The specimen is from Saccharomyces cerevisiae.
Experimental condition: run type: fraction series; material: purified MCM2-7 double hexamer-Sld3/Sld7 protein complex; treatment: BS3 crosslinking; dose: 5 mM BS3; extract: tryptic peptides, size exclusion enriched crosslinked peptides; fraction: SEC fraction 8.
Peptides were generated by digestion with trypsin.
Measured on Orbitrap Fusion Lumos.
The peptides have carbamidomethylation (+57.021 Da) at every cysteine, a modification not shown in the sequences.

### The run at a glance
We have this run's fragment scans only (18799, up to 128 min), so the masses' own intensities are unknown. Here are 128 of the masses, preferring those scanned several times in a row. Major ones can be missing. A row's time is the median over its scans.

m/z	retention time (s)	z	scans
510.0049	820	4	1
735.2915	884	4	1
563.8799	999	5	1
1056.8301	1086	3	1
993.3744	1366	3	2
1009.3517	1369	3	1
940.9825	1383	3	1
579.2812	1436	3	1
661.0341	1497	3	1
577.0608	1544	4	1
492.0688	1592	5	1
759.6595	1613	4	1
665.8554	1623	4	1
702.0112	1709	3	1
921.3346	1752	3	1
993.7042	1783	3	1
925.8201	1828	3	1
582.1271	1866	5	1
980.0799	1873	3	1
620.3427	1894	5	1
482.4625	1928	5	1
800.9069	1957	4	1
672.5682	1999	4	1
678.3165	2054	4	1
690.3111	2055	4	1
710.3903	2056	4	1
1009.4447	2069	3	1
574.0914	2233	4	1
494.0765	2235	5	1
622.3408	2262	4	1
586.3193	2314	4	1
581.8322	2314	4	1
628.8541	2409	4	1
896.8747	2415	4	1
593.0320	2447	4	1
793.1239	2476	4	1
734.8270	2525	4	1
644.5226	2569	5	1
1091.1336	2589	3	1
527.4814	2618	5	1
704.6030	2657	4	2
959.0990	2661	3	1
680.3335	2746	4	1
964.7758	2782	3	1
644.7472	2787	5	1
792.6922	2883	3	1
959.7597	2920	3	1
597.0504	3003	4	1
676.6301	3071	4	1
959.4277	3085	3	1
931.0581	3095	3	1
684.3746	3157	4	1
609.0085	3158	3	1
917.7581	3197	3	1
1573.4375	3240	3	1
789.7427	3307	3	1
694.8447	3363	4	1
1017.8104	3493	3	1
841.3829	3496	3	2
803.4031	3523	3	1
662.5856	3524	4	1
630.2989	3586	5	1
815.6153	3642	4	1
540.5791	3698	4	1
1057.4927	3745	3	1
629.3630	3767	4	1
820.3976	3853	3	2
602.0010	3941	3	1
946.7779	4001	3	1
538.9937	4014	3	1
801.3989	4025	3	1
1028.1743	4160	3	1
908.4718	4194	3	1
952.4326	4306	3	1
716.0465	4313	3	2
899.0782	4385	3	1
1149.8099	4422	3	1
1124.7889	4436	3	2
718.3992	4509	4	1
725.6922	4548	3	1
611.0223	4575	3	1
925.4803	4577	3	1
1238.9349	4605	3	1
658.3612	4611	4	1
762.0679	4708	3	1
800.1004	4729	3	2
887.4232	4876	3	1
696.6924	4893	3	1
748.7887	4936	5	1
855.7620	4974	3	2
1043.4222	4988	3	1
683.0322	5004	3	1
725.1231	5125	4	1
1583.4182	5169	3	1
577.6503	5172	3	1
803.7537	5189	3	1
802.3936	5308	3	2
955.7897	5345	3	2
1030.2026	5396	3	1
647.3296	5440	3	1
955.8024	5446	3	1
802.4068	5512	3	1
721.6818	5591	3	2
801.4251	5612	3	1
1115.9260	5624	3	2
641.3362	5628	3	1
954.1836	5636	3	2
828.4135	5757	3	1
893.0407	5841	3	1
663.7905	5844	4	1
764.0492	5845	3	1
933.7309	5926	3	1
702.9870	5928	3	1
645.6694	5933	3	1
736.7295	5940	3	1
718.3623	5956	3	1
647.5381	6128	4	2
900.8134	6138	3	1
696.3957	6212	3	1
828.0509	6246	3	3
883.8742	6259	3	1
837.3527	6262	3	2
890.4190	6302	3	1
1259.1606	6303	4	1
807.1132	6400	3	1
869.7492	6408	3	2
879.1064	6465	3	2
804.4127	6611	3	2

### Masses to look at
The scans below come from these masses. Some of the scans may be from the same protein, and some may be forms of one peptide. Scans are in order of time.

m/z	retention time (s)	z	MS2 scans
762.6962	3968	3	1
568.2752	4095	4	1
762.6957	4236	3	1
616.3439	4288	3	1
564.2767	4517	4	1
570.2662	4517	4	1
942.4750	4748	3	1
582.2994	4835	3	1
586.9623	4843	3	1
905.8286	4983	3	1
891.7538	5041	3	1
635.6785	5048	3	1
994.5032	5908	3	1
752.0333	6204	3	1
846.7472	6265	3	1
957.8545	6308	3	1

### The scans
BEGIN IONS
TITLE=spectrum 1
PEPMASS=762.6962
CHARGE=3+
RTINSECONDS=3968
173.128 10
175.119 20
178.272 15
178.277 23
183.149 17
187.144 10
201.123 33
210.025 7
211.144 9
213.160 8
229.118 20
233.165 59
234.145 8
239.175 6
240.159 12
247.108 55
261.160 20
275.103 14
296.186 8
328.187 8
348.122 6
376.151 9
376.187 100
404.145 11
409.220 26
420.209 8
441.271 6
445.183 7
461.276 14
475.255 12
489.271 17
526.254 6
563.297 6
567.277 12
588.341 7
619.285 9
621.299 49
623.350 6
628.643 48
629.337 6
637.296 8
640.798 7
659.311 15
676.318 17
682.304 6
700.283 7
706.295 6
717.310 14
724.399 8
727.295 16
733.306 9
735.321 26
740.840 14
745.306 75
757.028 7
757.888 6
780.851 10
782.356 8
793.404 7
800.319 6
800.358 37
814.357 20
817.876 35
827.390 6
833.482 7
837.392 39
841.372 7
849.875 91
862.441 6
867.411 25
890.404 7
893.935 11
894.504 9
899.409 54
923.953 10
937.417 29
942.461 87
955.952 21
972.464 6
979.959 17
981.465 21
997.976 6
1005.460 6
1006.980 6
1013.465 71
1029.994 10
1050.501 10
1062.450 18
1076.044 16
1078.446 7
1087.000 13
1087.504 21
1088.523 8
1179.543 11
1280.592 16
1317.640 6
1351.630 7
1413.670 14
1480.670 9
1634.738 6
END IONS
Matches:
#1 IFDLVAM[Oxidation]EATELHYP[Oxidation]DYAR	favoured, 65%
Source protein: DNA replication licensing factor MCM2 (MCM2, P29469), if the peptide is right
Peaks accounted for: [(376.187, "b(3)"), (849.875, "y(14)²⁺"), (1013.465, "y(17)²⁺"), (233.165, "a(2)"), (899.409, "y(15)²⁺"), (800.358, "y(6)"), (817.876, "y(14)-CH4SO²⁺"), (201.123, "int. DL-CO"), (937.417, "y(7)"), (409.220, "y(3)"), (867.411, "y(15)-CH4SO²⁺"), (1087.504, "y(18)²⁺ 13C"), (955.952, "y(16)²⁺"), (981.465, "y(17)-CH4SO²⁺"), (175.119, "y(1)"), (814.357, "y(13)²⁺"), (229.118, "int. DL"), (261.160, "b(2)"), (489.271, "b(4)"), (676.318, "y(11)²⁺"), (1280.592, "y(10)"), (461.276, "a(4)"), (740.840, "y(12)²⁺"), (1087.000, "y(18)²⁺"), (475.255, "int. FDLV"), (1179.543, "y(9)"), (1050.501, "y(8)"), (923.953, "y(16)-CH4SO²⁺"), (1480.670, "y(12)"), (619.285, "y(5)-H2O"), (637.296, "y(5)"), (328.187, "int. DLV"), (213.160, "int. LV"), (782.356, "y(13)-CH4SO²⁺"), (1351.630, "y(11)"), (588.341, "b(5)"), (890.404, "y(15)-H2O²⁺"), (640.798, "y(10)²⁺"), (757.028, "precursor-NH3³⁺"), (348.122, "int. AM[Oxidation]E"), (1634.738, "y(14)-CH4SO")]

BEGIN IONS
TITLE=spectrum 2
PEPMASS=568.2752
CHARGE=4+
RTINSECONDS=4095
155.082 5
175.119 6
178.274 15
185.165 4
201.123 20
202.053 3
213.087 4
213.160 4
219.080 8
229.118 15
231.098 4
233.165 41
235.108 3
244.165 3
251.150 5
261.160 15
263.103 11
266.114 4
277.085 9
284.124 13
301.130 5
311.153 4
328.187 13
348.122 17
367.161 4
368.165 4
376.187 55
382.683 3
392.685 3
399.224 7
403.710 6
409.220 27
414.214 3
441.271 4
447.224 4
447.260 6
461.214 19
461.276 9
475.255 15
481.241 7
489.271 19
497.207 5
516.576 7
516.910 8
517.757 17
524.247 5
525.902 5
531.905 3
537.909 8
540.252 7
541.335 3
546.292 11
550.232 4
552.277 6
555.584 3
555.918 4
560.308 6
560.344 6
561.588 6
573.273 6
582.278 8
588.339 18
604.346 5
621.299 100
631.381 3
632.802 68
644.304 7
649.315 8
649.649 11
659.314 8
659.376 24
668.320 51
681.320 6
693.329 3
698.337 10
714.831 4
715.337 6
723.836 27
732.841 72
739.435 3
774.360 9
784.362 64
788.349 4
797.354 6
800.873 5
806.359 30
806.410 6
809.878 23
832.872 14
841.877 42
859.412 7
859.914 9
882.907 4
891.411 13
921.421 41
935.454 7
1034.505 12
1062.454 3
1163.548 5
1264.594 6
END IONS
Matches:
#1 IFDLVAM[Oxidation]EATELHYPDYAR	secure, 99%
Source protein: DNA replication licensing factor MCM2 (MCM2, P29469)
Peaks accounted for: [(621.299, "y(5)"), (732.841, "y(12)²⁺"), (632.802, "y(10)²⁺"), (784.362, "y(6)"), (376.187, "b(3)"), (668.320, "y(11)²⁺"), (841.877, "y(14)²⁺"), (921.421, "y(7)"), (233.165, "a(2)"), (806.359, "y(13)²⁺"), (409.220, "y(3)"), (723.836, "y(12)-H2O²⁺"), (659.376, "b(6)"), (809.878, "y(14)-CH4SO²⁺"), (201.123, "int. DL-CO"), (461.214, "y(7)²⁺"), (489.271, "b(4)"), (588.339, "b(5)"), (348.122, "int. AM[Oxidation]E"), (517.757, "y(8)²⁺"), (229.118, "int. DL"), (261.160, "b(2)"), (475.255, "int. FDLV"), (832.872, "y(14)-H2O²⁺"), (891.411, "y(15)²⁺"), (328.187, "int. DLV"), (1034.505, "y(8)"), (263.103, "int. FD"), (277.085, "int. M[Oxidation]E"), (859.914, "y(15)-CH4SO²⁺ 13C"), (461.276, "a(4)"), (774.360, "y(13)-CH4SO²⁺"), (582.278, "y(9)²⁺"), (659.314, "y(11)-H2O²⁺"), (537.909, "y(13)³⁺"), (219.080, "int. AM[Oxidation]"), (859.412, "y(15)-CH4SO²⁺"), (935.454, "b(8)"), (399.224, "int. DLVA"), (481.241, "int. TELH"), (175.119, "y(1)"), (573.273, "y(9)-H2O²⁺"), (806.410, "b(7)"), (1264.594, "y(10)"), (552.277, "precursor-CH4SO⁴⁺"), (797.354, "y(13)-H2O²⁺"), (561.588, "y(14)³⁺"), (560.344, "a(5)"), (1163.548, "y(9)"), (251.150, "int. LH"), (524.247, "y(4)"), (301.130, "int. HY"), (231.098, "int. TE"), (311.153, "y(5)²⁺"), (213.087, "int. PD"), (213.160, "int. LV"), (882.907, "y(15)-NH3²⁺"), (185.165, "int. LV-CO"), (235.108, "int. YA"), (392.685, "y(6)²⁺"), (414.214, "int. LHY"), (631.381, "a(6)")]

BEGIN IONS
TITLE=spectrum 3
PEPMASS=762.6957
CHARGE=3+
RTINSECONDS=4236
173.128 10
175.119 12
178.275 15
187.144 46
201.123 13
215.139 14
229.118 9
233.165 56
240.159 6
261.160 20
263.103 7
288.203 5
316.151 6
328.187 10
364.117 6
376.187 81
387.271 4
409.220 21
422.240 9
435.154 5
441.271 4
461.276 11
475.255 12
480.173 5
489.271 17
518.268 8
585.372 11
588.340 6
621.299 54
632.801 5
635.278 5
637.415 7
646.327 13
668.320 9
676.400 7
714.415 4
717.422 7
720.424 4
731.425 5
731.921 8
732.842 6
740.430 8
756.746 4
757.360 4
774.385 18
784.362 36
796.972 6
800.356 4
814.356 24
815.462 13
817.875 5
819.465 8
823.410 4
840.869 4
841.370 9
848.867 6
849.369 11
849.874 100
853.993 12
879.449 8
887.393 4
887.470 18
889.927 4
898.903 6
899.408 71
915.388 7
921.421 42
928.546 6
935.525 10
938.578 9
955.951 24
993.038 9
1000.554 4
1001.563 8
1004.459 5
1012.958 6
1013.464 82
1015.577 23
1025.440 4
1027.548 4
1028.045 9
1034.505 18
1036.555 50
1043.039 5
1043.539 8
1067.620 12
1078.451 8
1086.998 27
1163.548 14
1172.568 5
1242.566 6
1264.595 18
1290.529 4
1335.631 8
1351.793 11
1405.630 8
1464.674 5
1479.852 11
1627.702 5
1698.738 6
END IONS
Relative to scan 2, the neutral mass is about 15.99 Da heavier. Shared peaks include that scan's y(6), y(7), y(8), y(9), y(10), y(10)²⁺, y(11)²⁺ and y(12)²⁺. Moved by the same mass, divided by the ion's charge: that scan's y(13)²⁺ to 814.356, y(14)²⁺ to 849.874, y(15)²⁺ to 899.408.
Matches:
#1 IFDLVAM[Dioxidation]EATELHYPDYAR	probable, 90%
Source protein: DNA replication licensing factor MCM2 (MCM2, P29469)
Peaks accounted for: [(849.874, "y(14)²⁺"), (1013.464, "y(17)²⁺"), (376.187, "b(3)"), (899.408, "y(15)²⁺"), (233.165, "a(2)"), (621.299, "y(5)"), (921.421, "y(7)"), (784.362, "y(6)"), (1086.998, "y(18)²⁺"), (955.951, "y(16)²⁺"), (814.356, "y(13)²⁺"), (409.220, "y(3)"), (261.160, "b(2)"), (1034.505, "y(8)"), (1264.595, "y(10)"), (489.271, "b(4)"), (1163.548, "y(9)"), (201.123, "int. DL-CO"), (175.119, "y(1)"), (475.255, "int. FDLV"), (461.276, "a(4)"), (328.187, "int. DLV"), (668.320, "y(11)²⁺"), (841.370, "y(14)-H2O²⁺ 13C"), (229.118, "int. DL"), (1335.631, "y(11)"), (263.103, "int. FD"), (364.117, "int. AM[Dioxidation]E"), (732.842, "y(12)²⁺"), (1698.738, "y(14)"), (588.340, "b(5)"), (1464.674, "y(12)"), (435.154, "int. AM[Dioxidation]EA"), (632.801, "y(10)²⁺"), (1627.702, "y(13)"), (840.869, "y(14)-H2O²⁺")]

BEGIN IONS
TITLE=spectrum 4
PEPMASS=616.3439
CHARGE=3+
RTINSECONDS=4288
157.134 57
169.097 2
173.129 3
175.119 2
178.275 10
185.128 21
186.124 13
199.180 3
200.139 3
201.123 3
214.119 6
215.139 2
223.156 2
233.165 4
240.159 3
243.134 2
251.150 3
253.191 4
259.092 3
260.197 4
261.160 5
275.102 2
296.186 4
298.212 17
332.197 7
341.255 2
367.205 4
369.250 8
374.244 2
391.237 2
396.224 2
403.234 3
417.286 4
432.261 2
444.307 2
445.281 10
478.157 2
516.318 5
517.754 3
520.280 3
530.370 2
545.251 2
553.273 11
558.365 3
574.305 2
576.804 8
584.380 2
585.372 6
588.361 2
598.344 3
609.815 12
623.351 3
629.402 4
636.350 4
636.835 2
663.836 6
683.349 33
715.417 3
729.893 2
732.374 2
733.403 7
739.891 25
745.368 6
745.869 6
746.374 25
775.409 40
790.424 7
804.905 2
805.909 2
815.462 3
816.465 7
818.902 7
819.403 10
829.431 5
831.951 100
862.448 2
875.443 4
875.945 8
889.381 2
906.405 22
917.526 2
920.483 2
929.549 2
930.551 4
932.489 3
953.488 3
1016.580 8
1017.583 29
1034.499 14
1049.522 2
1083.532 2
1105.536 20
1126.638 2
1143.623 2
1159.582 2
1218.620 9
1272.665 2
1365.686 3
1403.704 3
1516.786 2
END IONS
Matches:
#1 AILALFLAKCPEEMLK	secure, 99%
Source protein: DNA replication licensing factor MCM2 (MCM2, P29469)
Peaks accounted for: [(831.951, "y(14)²⁺"), (157.134, "a(2)"), (775.409, "y(13)²⁺"), (683.349, "y(11)²⁺"), (746.374, "y(6)"), (739.891, "y(12)²⁺"), (906.405, "y(7)"), (185.128, "b(2)"), (1105.536, "y(9)"), (298.212, "b(3)"), (1034.499, "y(8)"), (609.815, "y(10)²⁺"), (553.273, "y(9)²⁺"), (445.281, "int. LALF"), (1218.620, "y(10)"), (369.250, "b(4)"), (332.197, "int. ALF"), (261.160, "int. LF"), (233.165, "int. LF-CO"), (629.402, "b(6)"), (260.197, "y(2)"), (517.754, "y(8)²⁺"), (1365.686, "y(11)"), (200.139, "int. AK"), (520.280, "y(4)"), (259.092, "int. EE"), (391.237, "y(3)"), (374.244, "int. LFL"), (889.381, "y(7)-NH3"), (341.255, "a(4)")]

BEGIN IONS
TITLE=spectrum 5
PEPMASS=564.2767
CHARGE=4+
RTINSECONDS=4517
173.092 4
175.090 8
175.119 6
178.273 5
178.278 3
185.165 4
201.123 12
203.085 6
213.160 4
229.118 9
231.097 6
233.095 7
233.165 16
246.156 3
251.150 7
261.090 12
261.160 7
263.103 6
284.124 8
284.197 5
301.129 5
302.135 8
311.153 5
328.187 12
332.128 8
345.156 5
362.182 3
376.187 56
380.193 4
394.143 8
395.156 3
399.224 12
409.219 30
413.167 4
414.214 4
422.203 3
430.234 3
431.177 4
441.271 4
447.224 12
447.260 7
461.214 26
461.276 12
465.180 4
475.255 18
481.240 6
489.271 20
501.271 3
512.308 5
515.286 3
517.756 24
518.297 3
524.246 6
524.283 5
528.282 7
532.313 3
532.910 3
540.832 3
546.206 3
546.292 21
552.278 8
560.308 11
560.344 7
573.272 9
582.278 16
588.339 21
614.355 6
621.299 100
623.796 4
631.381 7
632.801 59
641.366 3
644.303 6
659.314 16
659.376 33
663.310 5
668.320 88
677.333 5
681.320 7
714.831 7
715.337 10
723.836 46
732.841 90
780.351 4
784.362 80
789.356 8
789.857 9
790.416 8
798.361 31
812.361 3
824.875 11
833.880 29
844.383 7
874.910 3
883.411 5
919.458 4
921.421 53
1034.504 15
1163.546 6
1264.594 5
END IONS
Relative to scan 2, the neutral mass is about 15.99 Da lighter. Shared peaks include that scan's y(8), y(8)²⁺, y(9), y(9)²⁺, y(10), y(10)²⁺, y(11)²⁺ and y(12)²⁺. Shifted by that mass, divided by the ion's charge: that scan's b(7) to 790.416, b(8) to 919.458, y(13)²⁺ to 798.361, y(14)²⁺ to 833.880, y(15)²⁺ to 883.411.
Matches:
#1 IFDLVAMEATELHYPDYAR	secure, 99%
Source protein: DNA replication licensing factor MCM2 (MCM2, P29469)
Peaks accounted for: [(621.299, "y(5)"), (732.841, "y(12)²⁺"), (668.320, "y(11)²⁺"), (784.362, "y(6)"), (632.801, "y(10)²⁺"), (376.187, "b(3)"), (921.421, "y(7)"), (723.836, "y(12)-H2O²⁺"), (659.376, "b(6)"), (798.361, "y(13)²⁺"), (409.219, "y(3)"), (833.880, "y(14)²⁺"), (461.214, "y(7)²⁺"), (517.756, "y(8)²⁺"), (588.339, "b(5)"), (489.271, "b(4)"), (475.255, "int. FDLV"), (582.278, "y(9)²⁺"), (233.165, "a(2)"), (659.314, "y(11)-H2O²⁺"), (1034.504, "y(8)"), (399.224, "int. DLVA"), (461.276, "a(4)"), (261.090, "int. ME"), (201.123, "int. DL-CO"), (328.187, "int. DLV"), (824.875, "y(14)-H2O²⁺"), (229.118, "int. DL"), (573.272, "y(9)-H2O²⁺"), (789.857, "y(13)-H2O²⁺ 13C"), (332.128, "int. AME"), (790.416, "b(7)"), (284.124, "int. EAT-H2O"), (175.090, "int. AM-CO"), (789.356, "y(13)-H2O²⁺"), (302.135, "int. EAT"), (631.381, "a(6)"), (261.160, "b(2)"), (560.344, "a(5)"), (233.095, "int. ME-CO"), (251.150, "int. LH"), (481.240, "int. TELH"), (263.103, "int. FD"), (1163.546, "y(9)"), (231.097, "int. TE"), (203.085, "int. AM"), (175.119, "y(1)"), (524.246, "y(4)"), (284.197, "int. LVA"), (883.411, "y(15)²⁺"), (311.153, "y(5)²⁺"), (301.129, "int. HY"), (1264.594, "y(10)"), (173.092, "int. AT"), (185.165, "int. LV-CO"), (414.214, "int. LHY"), (919.458, "b(8)"), (431.177, "int. EATE"), (213.160, "int. LV"), (380.193, "int. ELH"), (623.796, "y(10)-H2O²⁺"), (422.203, "y(10)³⁺"), (641.366, "b(6)-H2O"), (246.156, "y(2)"), (362.182, "int. ELH-H2O")]

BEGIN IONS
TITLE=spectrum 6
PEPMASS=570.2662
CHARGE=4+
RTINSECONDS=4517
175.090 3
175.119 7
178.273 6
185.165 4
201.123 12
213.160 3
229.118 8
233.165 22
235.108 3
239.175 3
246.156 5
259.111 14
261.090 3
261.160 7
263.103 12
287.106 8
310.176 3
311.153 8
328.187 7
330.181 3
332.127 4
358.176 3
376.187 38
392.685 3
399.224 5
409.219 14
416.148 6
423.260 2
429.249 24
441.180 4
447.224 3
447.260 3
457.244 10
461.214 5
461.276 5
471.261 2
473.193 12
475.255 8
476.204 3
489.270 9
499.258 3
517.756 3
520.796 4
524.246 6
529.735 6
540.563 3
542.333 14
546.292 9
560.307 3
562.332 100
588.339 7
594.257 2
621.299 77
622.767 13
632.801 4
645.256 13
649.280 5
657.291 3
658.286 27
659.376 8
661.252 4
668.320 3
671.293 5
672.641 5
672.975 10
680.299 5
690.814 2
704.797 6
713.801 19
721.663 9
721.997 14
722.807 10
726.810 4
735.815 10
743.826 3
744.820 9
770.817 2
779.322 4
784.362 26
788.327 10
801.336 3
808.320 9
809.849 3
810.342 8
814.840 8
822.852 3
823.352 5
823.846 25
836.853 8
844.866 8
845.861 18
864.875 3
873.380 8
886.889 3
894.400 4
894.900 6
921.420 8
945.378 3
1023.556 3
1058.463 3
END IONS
Compared with scan 5, this peptide measures about 23.96 Da heavier. Recurring here: that scan's y(3), y(4), y(5), y(5)²⁺, y(6), y(7), y(7)²⁺ and y(8)²⁺. Shifted by that mass, divided by the ion's charge: that scan's y(9)²⁺ to 594.257, y(11)²⁺ to 680.299, y(12)²⁺ to 744.820, y(13)²⁺ to 810.342, y(14)²⁺ to 845.861.
Matches:
#1 IFDLVAMEATELHYPDYAR with an aluminium ion in place of three protons (+23.958 Da); the site is not settled	probable, 90%
Source protein: DNA replication licensing factor MCM2 (MCM2, P29469)
Peaks accounted for: [(621.299, "y(5)"), (376.187, "b(3)"), (784.362, "y(6)"), (233.165, "a(2)"), (845.861, "y(14)²⁺"), (409.219, "y(3)"), (735.815, "y(12)-H2O²⁺"), (744.820, "y(12)²⁺"), (489.270, "b(4)"), (311.153, "y(5)²⁺"), (659.376, "b(6)"), (810.342, "y(13)²⁺"), (836.853, "y(14)-H2O²⁺"), (921.420, "y(7)"), (475.255, "int. FDLV"), (261.160, "b(2)"), (328.187, "int. DLV"), (175.119, "y(1)"), (588.339, "b(5)"), (524.246, "y(4)"), (399.224, "int. DLVA"), (680.299, "y(11)²⁺"), (246.156, "y(2)"), (461.214, "y(7)²⁺"), (671.293, "y(11)-H2O²⁺"), (461.276, "a(4)"), (332.127, "int. AME"), (517.756, "y(8)²⁺"), (392.685, "y(6)²⁺"), (358.176, "b(3)-H2O"), (540.563, "y(13)³⁺"), (801.336, "y(13)-H2O²⁺"), (471.261, "b(4)-H2O"), (594.257, "y(9)²⁺")]

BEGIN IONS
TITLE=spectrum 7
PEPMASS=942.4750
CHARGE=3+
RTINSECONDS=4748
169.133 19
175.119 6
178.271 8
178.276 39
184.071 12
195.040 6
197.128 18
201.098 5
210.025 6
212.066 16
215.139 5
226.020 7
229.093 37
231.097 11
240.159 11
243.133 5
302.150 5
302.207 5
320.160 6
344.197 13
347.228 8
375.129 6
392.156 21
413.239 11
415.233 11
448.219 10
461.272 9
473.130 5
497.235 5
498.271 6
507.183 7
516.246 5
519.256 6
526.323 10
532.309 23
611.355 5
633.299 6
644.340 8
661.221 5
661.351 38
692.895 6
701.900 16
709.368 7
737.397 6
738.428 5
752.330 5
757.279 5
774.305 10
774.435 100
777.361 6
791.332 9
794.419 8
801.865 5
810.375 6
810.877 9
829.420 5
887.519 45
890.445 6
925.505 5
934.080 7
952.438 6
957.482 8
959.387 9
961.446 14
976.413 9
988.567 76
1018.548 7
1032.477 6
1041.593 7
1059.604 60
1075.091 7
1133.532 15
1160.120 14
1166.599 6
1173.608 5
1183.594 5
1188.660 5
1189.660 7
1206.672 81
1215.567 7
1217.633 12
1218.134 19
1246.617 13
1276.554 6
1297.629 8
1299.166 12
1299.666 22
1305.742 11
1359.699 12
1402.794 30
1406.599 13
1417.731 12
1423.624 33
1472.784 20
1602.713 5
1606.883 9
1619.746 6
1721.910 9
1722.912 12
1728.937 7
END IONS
Matches:
#1 NNYDGNLNAKN[Deamidated]GFPVFATIIEANSIK	secure, 99%
Source protein: DNA replication licensing factor MCM2 (MCM2, P29469)
Peaks accounted for: [(774.435, "y(7)"), (1206.672, "y(11)"), (988.567, "y(9)"), (1059.604, "y(10)"), (887.519, "y(8)"), (661.351, "y(6)"), (229.093, "b(2)"), (1423.624, "b(13)"), (1402.794, "y(13)"), (532.309, "y(5)"), (1299.666, "y(24)²⁺ 13C"), (392.156, "b(3)"), (1218.134, "y(23)²⁺ 13C"), (169.133, "int. PV-CO"), (197.128, "int. PV"), (212.066, "b(2)-NH3"), (701.900, "y(13)²⁺"), (1160.120, "y(22)²⁺"), (961.446, "b(18)-NH3²⁺"), (344.197, "int. FPV"), (1406.599, "b(13)-NH3"), (1722.912, "y(16) 13C"), (1217.633, "y(23)²⁺"), (1299.166, "y(24)²⁺"), (1305.742, "y(12)"), (415.233, "int. PVFA"), (774.305, "b(7)-NH3"), (448.219, "int. KN[Deamidated]GF"), (1721.910, "y(16)"), (1606.883, "y(15)"), (976.413, "b(9)"), (959.387, "b(9)-NH3"), (461.272, "y(4)"), (810.877, "b(15)²⁺ 13C"), (791.332, "b(7)"), (347.228, "y(3)"), (1189.660, "y(11)-H2O 13C"), (1041.593, "y(10)-H2O"), (507.183, "b(4)"), (810.375, "b(15)²⁺"), (375.129, "b(3)-NH3"), (1619.746, "b(15)"), (320.160, "int. FAT"), (1276.554, "b(12)"), (692.895, "y(13)-H2O²⁺"), (801.865, "b(15)-NH3²⁺"), (925.505, "y(17)²⁺"), (661.221, "b(6)-NH3"), (1188.660, "y(11)-H2O"), (243.133, "int. IE"), (1602.713, "b(15)-NH3"), (201.098, "a(2)"), (302.150, "int. GFP"), (215.139, "int. TI"), (752.330, "b(14)-NH3²⁺")]

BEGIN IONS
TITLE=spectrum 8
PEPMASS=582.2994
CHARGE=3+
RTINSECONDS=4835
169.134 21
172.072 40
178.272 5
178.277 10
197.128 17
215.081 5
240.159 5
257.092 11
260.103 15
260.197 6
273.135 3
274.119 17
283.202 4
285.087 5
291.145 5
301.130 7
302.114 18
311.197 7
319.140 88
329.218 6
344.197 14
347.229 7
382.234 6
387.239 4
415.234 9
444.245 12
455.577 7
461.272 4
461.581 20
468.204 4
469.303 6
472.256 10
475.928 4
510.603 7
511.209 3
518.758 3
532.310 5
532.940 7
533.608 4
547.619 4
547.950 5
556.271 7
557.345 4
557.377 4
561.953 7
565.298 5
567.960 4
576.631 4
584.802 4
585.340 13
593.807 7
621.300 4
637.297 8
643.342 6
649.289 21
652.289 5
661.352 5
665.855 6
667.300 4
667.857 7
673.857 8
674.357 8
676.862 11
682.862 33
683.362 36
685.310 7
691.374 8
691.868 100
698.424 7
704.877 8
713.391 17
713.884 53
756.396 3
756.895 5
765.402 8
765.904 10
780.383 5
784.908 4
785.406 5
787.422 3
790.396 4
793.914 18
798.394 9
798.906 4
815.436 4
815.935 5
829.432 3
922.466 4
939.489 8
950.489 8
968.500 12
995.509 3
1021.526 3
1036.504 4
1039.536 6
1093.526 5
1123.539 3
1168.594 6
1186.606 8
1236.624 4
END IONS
Compared with scan 7, the neutral mass is about 1080.53 Da lighter. Shared peaks include scan 7's y(3), y(4) and y(5).
Matches:
#1 NGFPVFATIIEANSIK, carrying an aluminium ion in place of three protons (+23.958 Da) at an undetermined site	probable, 90%
Source protein: DNA replication licensing factor MCM2 (MCM2, P29469)
Peaks accounted for: [(319.140, "b(3)"), (713.884, "y(13)²⁺"), (172.072, "b(2)"), (302.114, "b(3)-NH3"), (344.197, "int. FPV"), (444.245, "y(4)-NH3"), (415.234, "int. PVFA"), (798.394, "y(7)"), (704.877, "y(13)-H2O²⁺"), (301.130, "b(3)-H2O"), (347.229, "y(3)"), (685.310, "y(6)"), (260.197, "y(2)"), (329.218, "y(3)-H2O"), (532.310, "y(5)"), (780.383, "y(7)-H2O"), (291.145, "a(3)"), (667.300, "y(6)-H2O"), (461.272, "y(4)"), (787.422, "y(14)²⁺"), (995.509, "y(9)-NH3")]

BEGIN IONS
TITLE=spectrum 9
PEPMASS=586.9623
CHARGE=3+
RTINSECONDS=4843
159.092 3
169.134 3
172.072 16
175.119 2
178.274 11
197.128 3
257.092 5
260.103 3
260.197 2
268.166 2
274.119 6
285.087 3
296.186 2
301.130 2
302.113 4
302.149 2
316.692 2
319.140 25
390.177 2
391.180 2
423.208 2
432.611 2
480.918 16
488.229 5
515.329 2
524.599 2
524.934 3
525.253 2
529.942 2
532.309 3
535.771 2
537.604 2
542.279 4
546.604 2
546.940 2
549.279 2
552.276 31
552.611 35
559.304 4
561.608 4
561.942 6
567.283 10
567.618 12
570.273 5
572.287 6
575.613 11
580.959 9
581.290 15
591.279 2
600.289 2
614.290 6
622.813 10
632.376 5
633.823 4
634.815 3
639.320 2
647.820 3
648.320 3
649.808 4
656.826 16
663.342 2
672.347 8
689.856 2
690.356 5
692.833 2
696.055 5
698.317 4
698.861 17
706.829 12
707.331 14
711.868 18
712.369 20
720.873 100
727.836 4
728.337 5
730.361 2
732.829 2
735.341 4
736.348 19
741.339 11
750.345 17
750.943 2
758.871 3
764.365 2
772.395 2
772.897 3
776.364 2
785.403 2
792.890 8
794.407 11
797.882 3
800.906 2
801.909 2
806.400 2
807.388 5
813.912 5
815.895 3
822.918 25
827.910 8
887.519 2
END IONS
Compared with scan 8, this peptide measures about 13.99 Da heavier. Shared peaks include that scan's b(2), b(3), y(2) and y(5). Moved by the same mass, divided by the ion's charge: that scan's y(13)²⁺ to 720.873, y(14)²⁺ to 794.407.
Matches:
#1 NGFPVFATIIEANSIK plus a calcium ion in place of two protons (+37.947 Da), site not determined	probable, 90%
Source protein: DNA replication licensing factor MCM2 (MCM2, P29469)
Peaks accounted for: [(720.873, "y(13)²⁺"), (822.918, "y(15)²⁺"), (319.140, "b(3)"), (712.369, "y(13)-H2O²⁺ 13C"), (711.868, "y(13)-H2O²⁺"), (172.072, "b(2)"), (480.918, "y(13)³⁺"), (581.290, "precursor-NH3³⁺"), (794.407, "y(14)²⁺"), (622.813, "y(11)²⁺"), (580.959, "precursor-H2O³⁺"), (672.347, "y(12)²⁺"), (813.912, "y(15)-H2O²⁺"), (302.113, "b(3)-NH3"), (532.309, "y(5)"), (549.279, "y(10)²⁺"), (785.403, "y(14)-H2O²⁺"), (301.130, "b(3)-H2O"), (260.197, "y(2)"), (302.149, "int. GFP"), (663.342, "y(12)-H2O²⁺"), (529.942, "y(14)³⁺")]

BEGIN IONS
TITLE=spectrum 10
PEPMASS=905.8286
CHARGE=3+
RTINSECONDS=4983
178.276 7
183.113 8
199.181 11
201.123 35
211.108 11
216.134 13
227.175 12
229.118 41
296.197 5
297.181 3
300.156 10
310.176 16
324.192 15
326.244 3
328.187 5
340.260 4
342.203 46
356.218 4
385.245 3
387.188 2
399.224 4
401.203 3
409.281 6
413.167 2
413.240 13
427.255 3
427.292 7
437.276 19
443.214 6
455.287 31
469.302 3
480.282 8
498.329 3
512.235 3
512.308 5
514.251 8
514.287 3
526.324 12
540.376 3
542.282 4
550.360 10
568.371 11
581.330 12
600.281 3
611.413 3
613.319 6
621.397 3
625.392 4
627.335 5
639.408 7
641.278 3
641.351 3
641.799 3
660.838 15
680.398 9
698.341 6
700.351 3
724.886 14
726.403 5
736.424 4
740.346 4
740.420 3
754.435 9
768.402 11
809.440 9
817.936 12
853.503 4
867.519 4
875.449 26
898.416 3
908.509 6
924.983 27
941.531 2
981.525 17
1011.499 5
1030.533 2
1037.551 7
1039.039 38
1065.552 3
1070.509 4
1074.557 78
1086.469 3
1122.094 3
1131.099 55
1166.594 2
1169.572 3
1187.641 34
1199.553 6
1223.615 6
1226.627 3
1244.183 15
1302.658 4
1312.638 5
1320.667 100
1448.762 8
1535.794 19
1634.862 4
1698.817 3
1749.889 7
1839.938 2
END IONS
Matches:
#1 EVILLADLVDVSKPGEEVEVTGIYK	secure, 99%
Source protein: DNA replication licensing factor MCM2 (MCM2, P29469)
Peaks accounted for: [(1320.667, "y(12)"), (1074.557, "y(20)²⁺"), (1131.099, "y(21)²⁺"), (342.203, "b(3)"), (229.118, "b(2)"), (1039.039, "y(19)²⁺"), (201.123, "a(2)"), (1187.641, "y(22)²⁺"), (455.287, "b(4)"), (924.983, "y(17)²⁺"), (875.449, "y(16)²⁺"), (1535.794, "y(14)"), (437.276, "b(4)-H2O"), (981.525, "y(18)²⁺"), (310.176, "y(2)"), (660.838, "y(12)²⁺"), (324.192, "b(3)-H2O"), (1244.183, "y(23)²⁺"), (724.886, "y(13)²⁺"), (216.134, "int. SK"), (413.240, "int. LLAD"), (817.936, "y(15)²⁺"), (227.175, "int. IL"), (581.330, "y(5)"), (199.181, "int. IL-CO"), (768.402, "y(14)²⁺"), (568.371, "b(5)"), (211.108, "b(2)-H2O"), (550.360, "b(5)-H2O"), (300.156, "int. LAD"), (754.435, "b(7)"), (809.440, "y(7)"), (680.398, "y(6)"), (480.282, "y(4)"), (1448.762, "y(13)"), (427.292, "a(4)"), (1037.551, "y(9)"), (639.408, "b(6)"), (1749.889, "y(16)"), (908.509, "y(8)"), (1223.615, "y(11)"), (443.214, "int. DLVD"), (328.187, "int. DLV"), (399.224, "int. ADLV"), (867.519, "b(8)"), (340.260, "int. ILL"), (1634.862, "y(15)"), (1302.658, "y(12)-H2O"), (736.424, "b(7)-H2O"), (540.376, "a(5)"), (427.255, "int. LVDV"), (641.278, "int. PGEEVE"), (621.397, "b(6)-H2O"), (1065.552, "y(20)-H2O²⁺"), (401.203, "int. VDVS"), (326.244, "int. VIL"), (512.235, "int. PGEEV"), (1122.094, "y(21)-H2O²⁺"), (611.413, "a(6)"), (1030.533, "y(19)-NH3²⁺"), (413.167, "int. PGEE"), (1166.594, "y(10)"), (387.188, "int. EVTG")]

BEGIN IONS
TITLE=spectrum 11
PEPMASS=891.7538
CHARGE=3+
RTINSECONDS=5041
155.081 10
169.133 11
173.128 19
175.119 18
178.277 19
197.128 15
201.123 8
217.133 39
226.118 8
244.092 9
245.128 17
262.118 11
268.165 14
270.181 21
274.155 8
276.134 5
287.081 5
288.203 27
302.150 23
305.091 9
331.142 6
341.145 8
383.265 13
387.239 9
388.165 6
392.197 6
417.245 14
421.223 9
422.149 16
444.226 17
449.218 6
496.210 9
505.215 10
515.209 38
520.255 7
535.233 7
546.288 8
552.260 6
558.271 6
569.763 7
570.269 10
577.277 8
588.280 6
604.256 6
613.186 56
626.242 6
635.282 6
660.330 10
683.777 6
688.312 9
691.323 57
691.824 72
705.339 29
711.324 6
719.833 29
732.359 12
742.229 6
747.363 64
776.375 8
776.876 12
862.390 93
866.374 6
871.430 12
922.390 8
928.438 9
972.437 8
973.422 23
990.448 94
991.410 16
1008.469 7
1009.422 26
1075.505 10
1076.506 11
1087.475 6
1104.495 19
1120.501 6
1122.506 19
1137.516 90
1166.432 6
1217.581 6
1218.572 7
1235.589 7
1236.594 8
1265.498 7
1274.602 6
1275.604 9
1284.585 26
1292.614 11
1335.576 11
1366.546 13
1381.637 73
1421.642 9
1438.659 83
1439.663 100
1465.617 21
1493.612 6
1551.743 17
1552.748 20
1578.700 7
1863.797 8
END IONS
Matches:
#1 FNCLK[Acetyl]CGSILGPFFQDSNEEIR	probable, 90%
Source protein: DNA replication licensing factor MCM2 (MCM2, P29469)
Peaks accounted for: [(1439.663, "y(12) 13C"), (990.448, "y(8)"), (862.390, "y(7)"), (1137.516, "y(9)"), (1438.659, "y(12)"), (1381.637, "y(11)"), (691.824, "y(11)²⁺ 13C"), (747.363, "y(6)"), (691.323, "y(11)²⁺"), (217.133, "int. PF-CO"), (705.339, "b(5)"), (719.833, "y(12)²⁺"), (288.203, "y(2)"), (1284.585, "y(10)"), (1009.422, "b(8)"), (973.422, "y(8)-NH3"), (302.150, "int. GPF"), (1552.748, "y(13) 13C"), (1104.495, "b(9)-H2O"), (173.128, "int. SI-CO"), (1122.506, "b(9)"), (175.119, "y(1)"), (444.226, "int. CLK[Acetyl]"), (1551.743, "y(13)"), (245.128, "int. PF"), (991.410, "b(8)-H2O"), (422.149, "b(3)"), (268.165, "int. LGP"), (417.245, "y(3)"), (776.876, "y(13)²⁺ 13C"), (262.118, "b(2)"), (1292.614, "b(11)"), (155.081, "int. GP"), (505.215, "b(8)²⁺"), (660.330, "y(5)"), (305.091, "int. CGS"), (1421.642, "y(12)-NH3"), (244.092, "int. QD"), (1275.604, "b(11)-H2O 13C"), (688.312, "b(5)-NH3"), (496.210, "b(8)-H2O²⁺"), (1236.594, "b(10) 13C"), (922.390, "b(7)"), (972.437, "y(8)-H2O"), (546.288, "y(4)"), (776.375, "y(13)²⁺"), (201.123, "int. SI"), (1235.589, "b(10)"), (520.255, "int. PFFQ"), (535.233, "b(4)"), (1218.572, "b(10)-NH3"), (635.282, "int. PFFQD"), (558.271, "int. NCLK[Acetyl]"), (392.197, "int. PFF"), (388.165, "int. NCL"), (604.256, "int. CLK[Acetyl]C"), (711.324, "y(12)-NH3²⁺"), (331.142, "int. K[Acetyl]C"), (1274.602, "b(11)-H2O"), (1217.581, "b(10)-H2O"), (449.218, "int. GPFF"), (276.134, "int. FQ"), (287.081, "int. CGS-H2O")]

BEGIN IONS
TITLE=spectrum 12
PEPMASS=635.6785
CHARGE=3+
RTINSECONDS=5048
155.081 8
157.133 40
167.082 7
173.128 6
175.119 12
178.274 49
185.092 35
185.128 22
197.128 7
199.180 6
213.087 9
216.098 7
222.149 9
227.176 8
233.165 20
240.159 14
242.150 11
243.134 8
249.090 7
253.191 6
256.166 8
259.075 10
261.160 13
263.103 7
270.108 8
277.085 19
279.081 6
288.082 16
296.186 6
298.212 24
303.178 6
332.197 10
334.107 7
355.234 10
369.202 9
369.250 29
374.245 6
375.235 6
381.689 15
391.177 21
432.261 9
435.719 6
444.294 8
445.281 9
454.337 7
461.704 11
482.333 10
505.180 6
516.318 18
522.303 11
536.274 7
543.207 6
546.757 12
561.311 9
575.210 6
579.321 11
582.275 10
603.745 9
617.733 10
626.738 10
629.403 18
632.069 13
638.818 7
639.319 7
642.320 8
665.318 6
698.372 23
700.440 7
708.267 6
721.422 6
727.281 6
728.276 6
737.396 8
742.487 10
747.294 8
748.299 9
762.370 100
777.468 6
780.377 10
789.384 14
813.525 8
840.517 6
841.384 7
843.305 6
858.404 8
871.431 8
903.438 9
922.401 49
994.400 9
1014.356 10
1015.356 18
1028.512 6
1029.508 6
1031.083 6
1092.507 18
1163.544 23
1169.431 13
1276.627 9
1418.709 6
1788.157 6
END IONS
Compared with scan 4, the neutral mass is about 58.00 Da heavier. The peaks in common include that scan's b(2), b(3), b(4) and b(6). Moved by the same mass, divided by the ion's charge: that scan's y(8) to 1092.507, y(8)²⁺ to 546.757, y(9) to 1163.544, y(9)²⁺ to 582.275, y(10) to 1276.627.
Matches:
#1 AILALFLAK[Acetyl]CPEEM[Oxidation]LK	probable, 90%
Source protein: DNA replication licensing factor MCM2 (MCM2, P29469)
Peaks accounted for: [(762.370, "y(6)"), (922.401, "y(7)"), (157.133, "a(2)"), (369.250, "b(4)"), (298.212, "b(3)"), (1163.544, "y(9)"), (698.372, "y(6)-CH4SO"), (185.128, "b(2)"), (1092.507, "y(8)"), (629.403, "b(6)"), (381.689, "y(6)²⁺"), (546.757, "y(8)²⁺"), (461.704, "y(7)²⁺"), (482.333, "b(5)"), (582.275, "y(9)²⁺"), (332.197, "int. ALF"), (355.234, "int. LAK[Acetyl]"), (742.487, "b(7)"), (1276.627, "y(10)"), (445.281, "int. LALF"), (813.525, "b(8)"), (858.404, "y(7)-CH4SO"), (639.319, "y(10)²⁺ 13C"), (638.818, "y(10)²⁺"), (454.337, "a(5)"), (536.274, "y(4)"), (374.245, "int. LFL"), (665.318, "y(5)"), (1029.508, "y(8)-CH4SO 13C"), (1028.512, "y(8)-CH4SO")]

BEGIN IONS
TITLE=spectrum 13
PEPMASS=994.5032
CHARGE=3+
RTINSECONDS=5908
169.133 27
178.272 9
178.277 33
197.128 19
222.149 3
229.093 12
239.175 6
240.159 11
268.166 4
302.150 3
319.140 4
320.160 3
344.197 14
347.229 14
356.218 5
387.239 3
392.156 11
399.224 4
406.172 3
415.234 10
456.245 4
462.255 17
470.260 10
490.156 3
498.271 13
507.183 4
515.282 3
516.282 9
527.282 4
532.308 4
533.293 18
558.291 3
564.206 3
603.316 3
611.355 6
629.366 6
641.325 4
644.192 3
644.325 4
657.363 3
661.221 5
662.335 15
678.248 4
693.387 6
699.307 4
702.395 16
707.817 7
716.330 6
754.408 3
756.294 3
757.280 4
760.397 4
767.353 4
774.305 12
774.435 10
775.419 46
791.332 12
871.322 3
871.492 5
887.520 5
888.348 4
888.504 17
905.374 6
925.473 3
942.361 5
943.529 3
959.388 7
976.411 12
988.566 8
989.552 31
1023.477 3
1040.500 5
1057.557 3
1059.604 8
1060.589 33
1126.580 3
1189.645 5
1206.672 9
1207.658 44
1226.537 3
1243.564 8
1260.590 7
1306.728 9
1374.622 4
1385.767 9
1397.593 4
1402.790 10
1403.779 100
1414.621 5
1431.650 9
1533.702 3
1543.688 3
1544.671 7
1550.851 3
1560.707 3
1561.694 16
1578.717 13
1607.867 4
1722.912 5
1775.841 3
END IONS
Against scan 7, the neutral mass is about 156.08 Da heavier. Shared peaks include that scan's b(2), b(3), b(4), b(7) and b(9).
Matches:
#1 NNYDGNLNAKN[Deamidated]GFPVFATIIEANSIKR	favoured, 65%
#2 NNYDGNLNAKNGFPVFATIIEAN[Deamidated]SIKR	outside chance, 5%
Source protein: DNA replication licensing factor MCM2 (MCM2, P29469), if the peptide is right
Peaks accounted for (top candidate): [(976.411, "b(9)"), (774.305, "b(7)-NH3"), (791.332, "b(7)"), (229.093, "b(2)"), (392.156, "b(3)"), (959.388, "b(9)-NH3"), (905.374, "b(8)"), (661.221, "b(6)-NH3"), (507.183, "b(4)"), (888.348, "b(8)-NH3"), (678.248, "b(6)"), (564.206, "b(5)"), (490.156, "b(4)-NH3")]

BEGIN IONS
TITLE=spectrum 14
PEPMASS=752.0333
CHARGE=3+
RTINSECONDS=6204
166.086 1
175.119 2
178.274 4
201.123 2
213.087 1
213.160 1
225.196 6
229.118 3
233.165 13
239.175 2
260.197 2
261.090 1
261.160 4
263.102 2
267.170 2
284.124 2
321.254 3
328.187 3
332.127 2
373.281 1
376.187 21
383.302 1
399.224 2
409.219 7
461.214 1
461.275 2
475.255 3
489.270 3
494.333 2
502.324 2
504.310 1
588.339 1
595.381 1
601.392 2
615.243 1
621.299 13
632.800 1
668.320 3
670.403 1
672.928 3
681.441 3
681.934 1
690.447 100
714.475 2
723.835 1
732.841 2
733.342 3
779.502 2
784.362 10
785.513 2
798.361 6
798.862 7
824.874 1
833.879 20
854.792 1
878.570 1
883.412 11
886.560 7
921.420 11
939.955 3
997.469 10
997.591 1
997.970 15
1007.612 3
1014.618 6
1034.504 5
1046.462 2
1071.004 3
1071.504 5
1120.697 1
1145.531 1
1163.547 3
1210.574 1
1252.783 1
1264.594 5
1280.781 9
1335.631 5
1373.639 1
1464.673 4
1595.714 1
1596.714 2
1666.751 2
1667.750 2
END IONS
Same neutral mass as scan 5, in a different charge state, but 28 min later. Recurring here: that scan's y(9), y(10), y(10)²⁺, y(11)²⁺, y(12)²⁺, y(13)²⁺, y(14)²⁺ and y(15)²⁺.
Matches:
#1 IFDLVAMEATELHYPDYAR	secure, 99%
Source protein: DNA replication licensing factor MCM2 (MCM2, P29469)
Peaks accounted for: [(376.187, "b(3)"), (833.879, "y(14)²⁺"), (997.970, "y(17)²⁺ 13C"), (233.165, "a(2)"), (621.299, "y(5)"), (883.412, "y(15)²⁺"), (921.420, "y(7)"), (784.362, "y(6)"), (997.469, "y(17)²⁺"), (798.862, "y(13)²⁺ 13C"), (409.219, "y(3)"), (798.361, "y(13)²⁺"), (1335.631, "y(11)"), (1071.504, "y(18)²⁺ 13C"), (1034.504, "y(8)"), (1264.594, "y(10)"), (261.160, "b(2)"), (1464.673, "y(12)"), (939.955, "y(16)²⁺"), (489.270, "b(4)"), (475.255, "int. FDLV"), (1071.004, "y(18)²⁺"), (1163.547, "y(9)"), (668.320, "y(11)²⁺"), (733.342, "y(12)²⁺ 13C"), (328.187, "int. DLV"), (229.118, "int. DL"), (732.841, "y(12)²⁺"), (399.224, "int. DLVA"), (201.123, "int. DL-CO"), (1667.750, "y(14) 13C"), (175.119, "y(1)"), (461.275, "a(4)"), (263.102, "int. FD"), (332.127, "int. AME"), (1666.751, "y(14)"), (1596.714, "y(13) 13C"), (588.339, "b(5)"), (1595.714, "y(13)"), (632.800, "y(10)²⁺"), (1145.531, "y(9)-H2O"), (213.087, "int. PD"), (213.160, "int. LV"), (723.835, "y(12)-H2O²⁺"), (461.214, "y(7)²⁺"), (824.874, "y(14)-H2O²⁺"), (261.090, "int. ME")]

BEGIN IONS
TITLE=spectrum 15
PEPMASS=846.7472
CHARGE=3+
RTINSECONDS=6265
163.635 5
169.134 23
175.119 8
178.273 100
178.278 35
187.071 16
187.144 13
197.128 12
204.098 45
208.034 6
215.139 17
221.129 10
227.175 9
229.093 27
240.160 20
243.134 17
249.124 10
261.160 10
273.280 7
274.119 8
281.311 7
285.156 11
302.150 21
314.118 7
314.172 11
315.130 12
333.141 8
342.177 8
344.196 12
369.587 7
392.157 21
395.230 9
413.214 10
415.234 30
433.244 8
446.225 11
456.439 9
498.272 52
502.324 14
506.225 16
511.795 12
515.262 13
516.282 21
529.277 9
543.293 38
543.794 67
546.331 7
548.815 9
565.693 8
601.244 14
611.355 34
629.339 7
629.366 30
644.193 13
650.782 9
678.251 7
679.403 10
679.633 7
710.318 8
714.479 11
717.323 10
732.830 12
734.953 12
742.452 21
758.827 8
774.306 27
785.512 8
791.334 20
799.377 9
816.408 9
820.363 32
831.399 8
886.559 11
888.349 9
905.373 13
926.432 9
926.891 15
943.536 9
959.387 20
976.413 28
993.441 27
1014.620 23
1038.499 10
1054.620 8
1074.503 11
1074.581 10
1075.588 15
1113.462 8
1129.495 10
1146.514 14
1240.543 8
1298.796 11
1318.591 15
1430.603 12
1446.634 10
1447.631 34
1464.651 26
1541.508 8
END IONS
Against scan 7, the neutral mass is about 287.18 Da lighter. The peaks in common include scan 7's b(2), b(3), b(7) and b(9).
Matches:
#1 NNYDGNLNAK[Acetyl]NGFPVFATIIEAN	secure, 99%
Source protein: DNA replication licensing factor MCM2 (MCM2, P29469)
Peaks accounted for: [(204.098, "y(2)"), (1447.631, "b(13)-NH3"), (415.234, "int. PVFA"), (629.366, "int. PVFATI"), (976.413, "b(9)"), (774.306, "b(7)-NH3"), (229.093, "b(2)"), (1464.651, "b(13)"), (302.150, "int. GFP"), (392.157, "b(3)"), (516.282, "int. PVFAT"), (959.387, "b(9)-NH3"), (791.334, "b(7)"), (187.071, "y(2)-NH3"), (1146.514, "b(10)"), (905.373, "b(8)"), (732.830, "b(13)²⁺"), (315.130, "y(3)-H2O"), (344.196, "int. FPV"), (314.172, "int. IEA"), (446.225, "y(4)"), (285.156, "int. GNL"), (413.214, "int. NLNA"), (1074.581, "y(10)"), (1446.634, "b(13)-H2O"), (1038.499, "b(19)-NH3²⁺"), (1129.495, "b(10)-NH3"), (888.349, "b(8)-NH3"), (650.782, "b(12)-NH3²⁺"), (433.244, "int. FATI"), (342.177, "int. NLN"), (333.141, "y(3)"), (678.251, "b(6)")]

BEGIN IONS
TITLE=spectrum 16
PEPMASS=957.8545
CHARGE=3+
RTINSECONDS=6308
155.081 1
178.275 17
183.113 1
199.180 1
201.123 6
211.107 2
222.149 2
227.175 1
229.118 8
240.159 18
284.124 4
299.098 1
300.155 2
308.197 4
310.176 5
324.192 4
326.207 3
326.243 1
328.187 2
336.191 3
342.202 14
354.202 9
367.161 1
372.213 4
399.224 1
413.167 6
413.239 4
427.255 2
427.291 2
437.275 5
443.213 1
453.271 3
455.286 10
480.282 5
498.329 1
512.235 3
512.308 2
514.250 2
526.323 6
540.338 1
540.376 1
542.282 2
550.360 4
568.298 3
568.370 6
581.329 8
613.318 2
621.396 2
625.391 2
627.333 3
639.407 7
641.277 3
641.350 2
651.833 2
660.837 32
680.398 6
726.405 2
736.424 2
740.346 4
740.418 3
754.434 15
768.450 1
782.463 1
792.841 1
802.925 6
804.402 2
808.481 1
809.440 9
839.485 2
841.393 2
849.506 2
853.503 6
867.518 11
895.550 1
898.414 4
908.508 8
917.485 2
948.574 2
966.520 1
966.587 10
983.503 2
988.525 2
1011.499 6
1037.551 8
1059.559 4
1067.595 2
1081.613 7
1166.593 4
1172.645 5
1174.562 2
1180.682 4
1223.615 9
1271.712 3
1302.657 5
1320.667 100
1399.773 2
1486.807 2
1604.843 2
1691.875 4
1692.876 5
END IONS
Relative to scan 10, the neutral mass is about 156.08 Da heavier. Shared peaks include that scan's b(2), b(3), b(4), b(5), b(6), b(7) and b(8). Shifted by that mass, divided by the ion's charge: that scan's y(18)²⁺ to 1059.559 (y(19)²⁺ here).
Matches:
#1 EVILLADLVDVSKPGEEVEVTGIYK[Acetyl]N	probable, 90%
Source protein: DNA replication licensing factor MCM2 (MCM2, P29469)
Peaks accounted for: [(754.434, "b(7)"), (342.202, "b(3)"), (867.518, "b(8)"), (455.286, "b(4)"), (966.587, "b(9)"), (229.118, "b(2)"), (1081.613, "b(10)"), (639.407, "b(6)"), (568.370, "b(5)"), (201.123, "a(2)"), (413.167, "int. PGEE"), (437.275, "b(4)-H2O"), (413.239, "int. LLAD"), (1180.682, "b(11)"), (1059.559, "y(19)²⁺"), (284.124, "int. PGE"), (550.360, "b(5)-H2O"), (324.192, "b(3)-H2O"), (641.277, "int. PGEEVE"), (512.235, "int. PGEEV"), (736.424, "b(7)-H2O"), (948.574, "b(9)-H2O"), (621.396, "b(6)-H2O"), (849.506, "b(8)-H2O"), (328.187, "int. DLV"), (427.291, "a(4)"), (300.155, "int. LAD"), (427.255, "int. LVDV"), (211.107, "b(2)-H2O"), (540.376, "a(5)"), (326.243, "int. VIL"), (443.213, "int. DLVD"), (399.224, "int. ADLV")]

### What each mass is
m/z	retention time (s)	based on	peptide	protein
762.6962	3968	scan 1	IFDLVAM[Oxidation]EATELHYP[Oxidation]DYAR (uncertain)	MCM2, if the peptide is right
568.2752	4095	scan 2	IFDLVAM[Oxidation]EATELHYPDYAR	MCM2
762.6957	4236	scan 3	IFDLVAM[Dioxidation]EATELHYPDYAR	MCM2
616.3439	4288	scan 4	AILALFLAKCPEEMLK	MCM2
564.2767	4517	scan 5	IFDLVAMEATELHYPDYAR	MCM2
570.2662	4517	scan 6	IFDLVAMEATELHYPDYAR with an aluminium ion in place of three protons (+23.958 Da); the site is not settled	MCM2
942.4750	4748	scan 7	NNYDGNLNAKN[Deamidated]GFPVFATIIEANSIK	MCM2
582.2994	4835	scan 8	NGFPVFATIIEANSIK, carrying an aluminium ion in place of three protons (+23.958 Da) at an undetermined site	MCM2
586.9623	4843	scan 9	NGFPVFATIIEANSIK + a calcium ion in place of two protons (+37.947 Da) (site open)	MCM2
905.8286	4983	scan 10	EVILLADLVDVSKPGEEVEVTGIYK	MCM2
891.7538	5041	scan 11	FNCLK[Acetyl]CGSILGPFFQDSNEEIR	MCM2
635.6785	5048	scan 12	AILALFLAK[Acetyl]CPEEM[Oxidation]LK	MCM2
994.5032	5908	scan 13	NNYDGNLNAKN[Deamidated]GFPVFATIIEANSIKR (uncertain)	MCM2, if the peptide is right
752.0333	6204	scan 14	IFDLVAMEATELHYPDYAR	MCM2
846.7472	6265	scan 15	NNYDGNLNAK[Acetyl]NGFPVFATIIEAN	MCM2
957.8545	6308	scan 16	EVILLADLVDVSKPGEEVEVTGIYK[Acetyl]N	MCM2

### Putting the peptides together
- Scans 2, 3, 4, 5, 6, 7, 8, 9, 10, 11, 12, 14, 15 and 16: 8 peptides of DNA replication licensing factor MCM2 (MCM2, P29469). These scans cover residues 254-288, 339-360 and 407-457 of its 868 residues. Scans 1 and 13 may belong here too.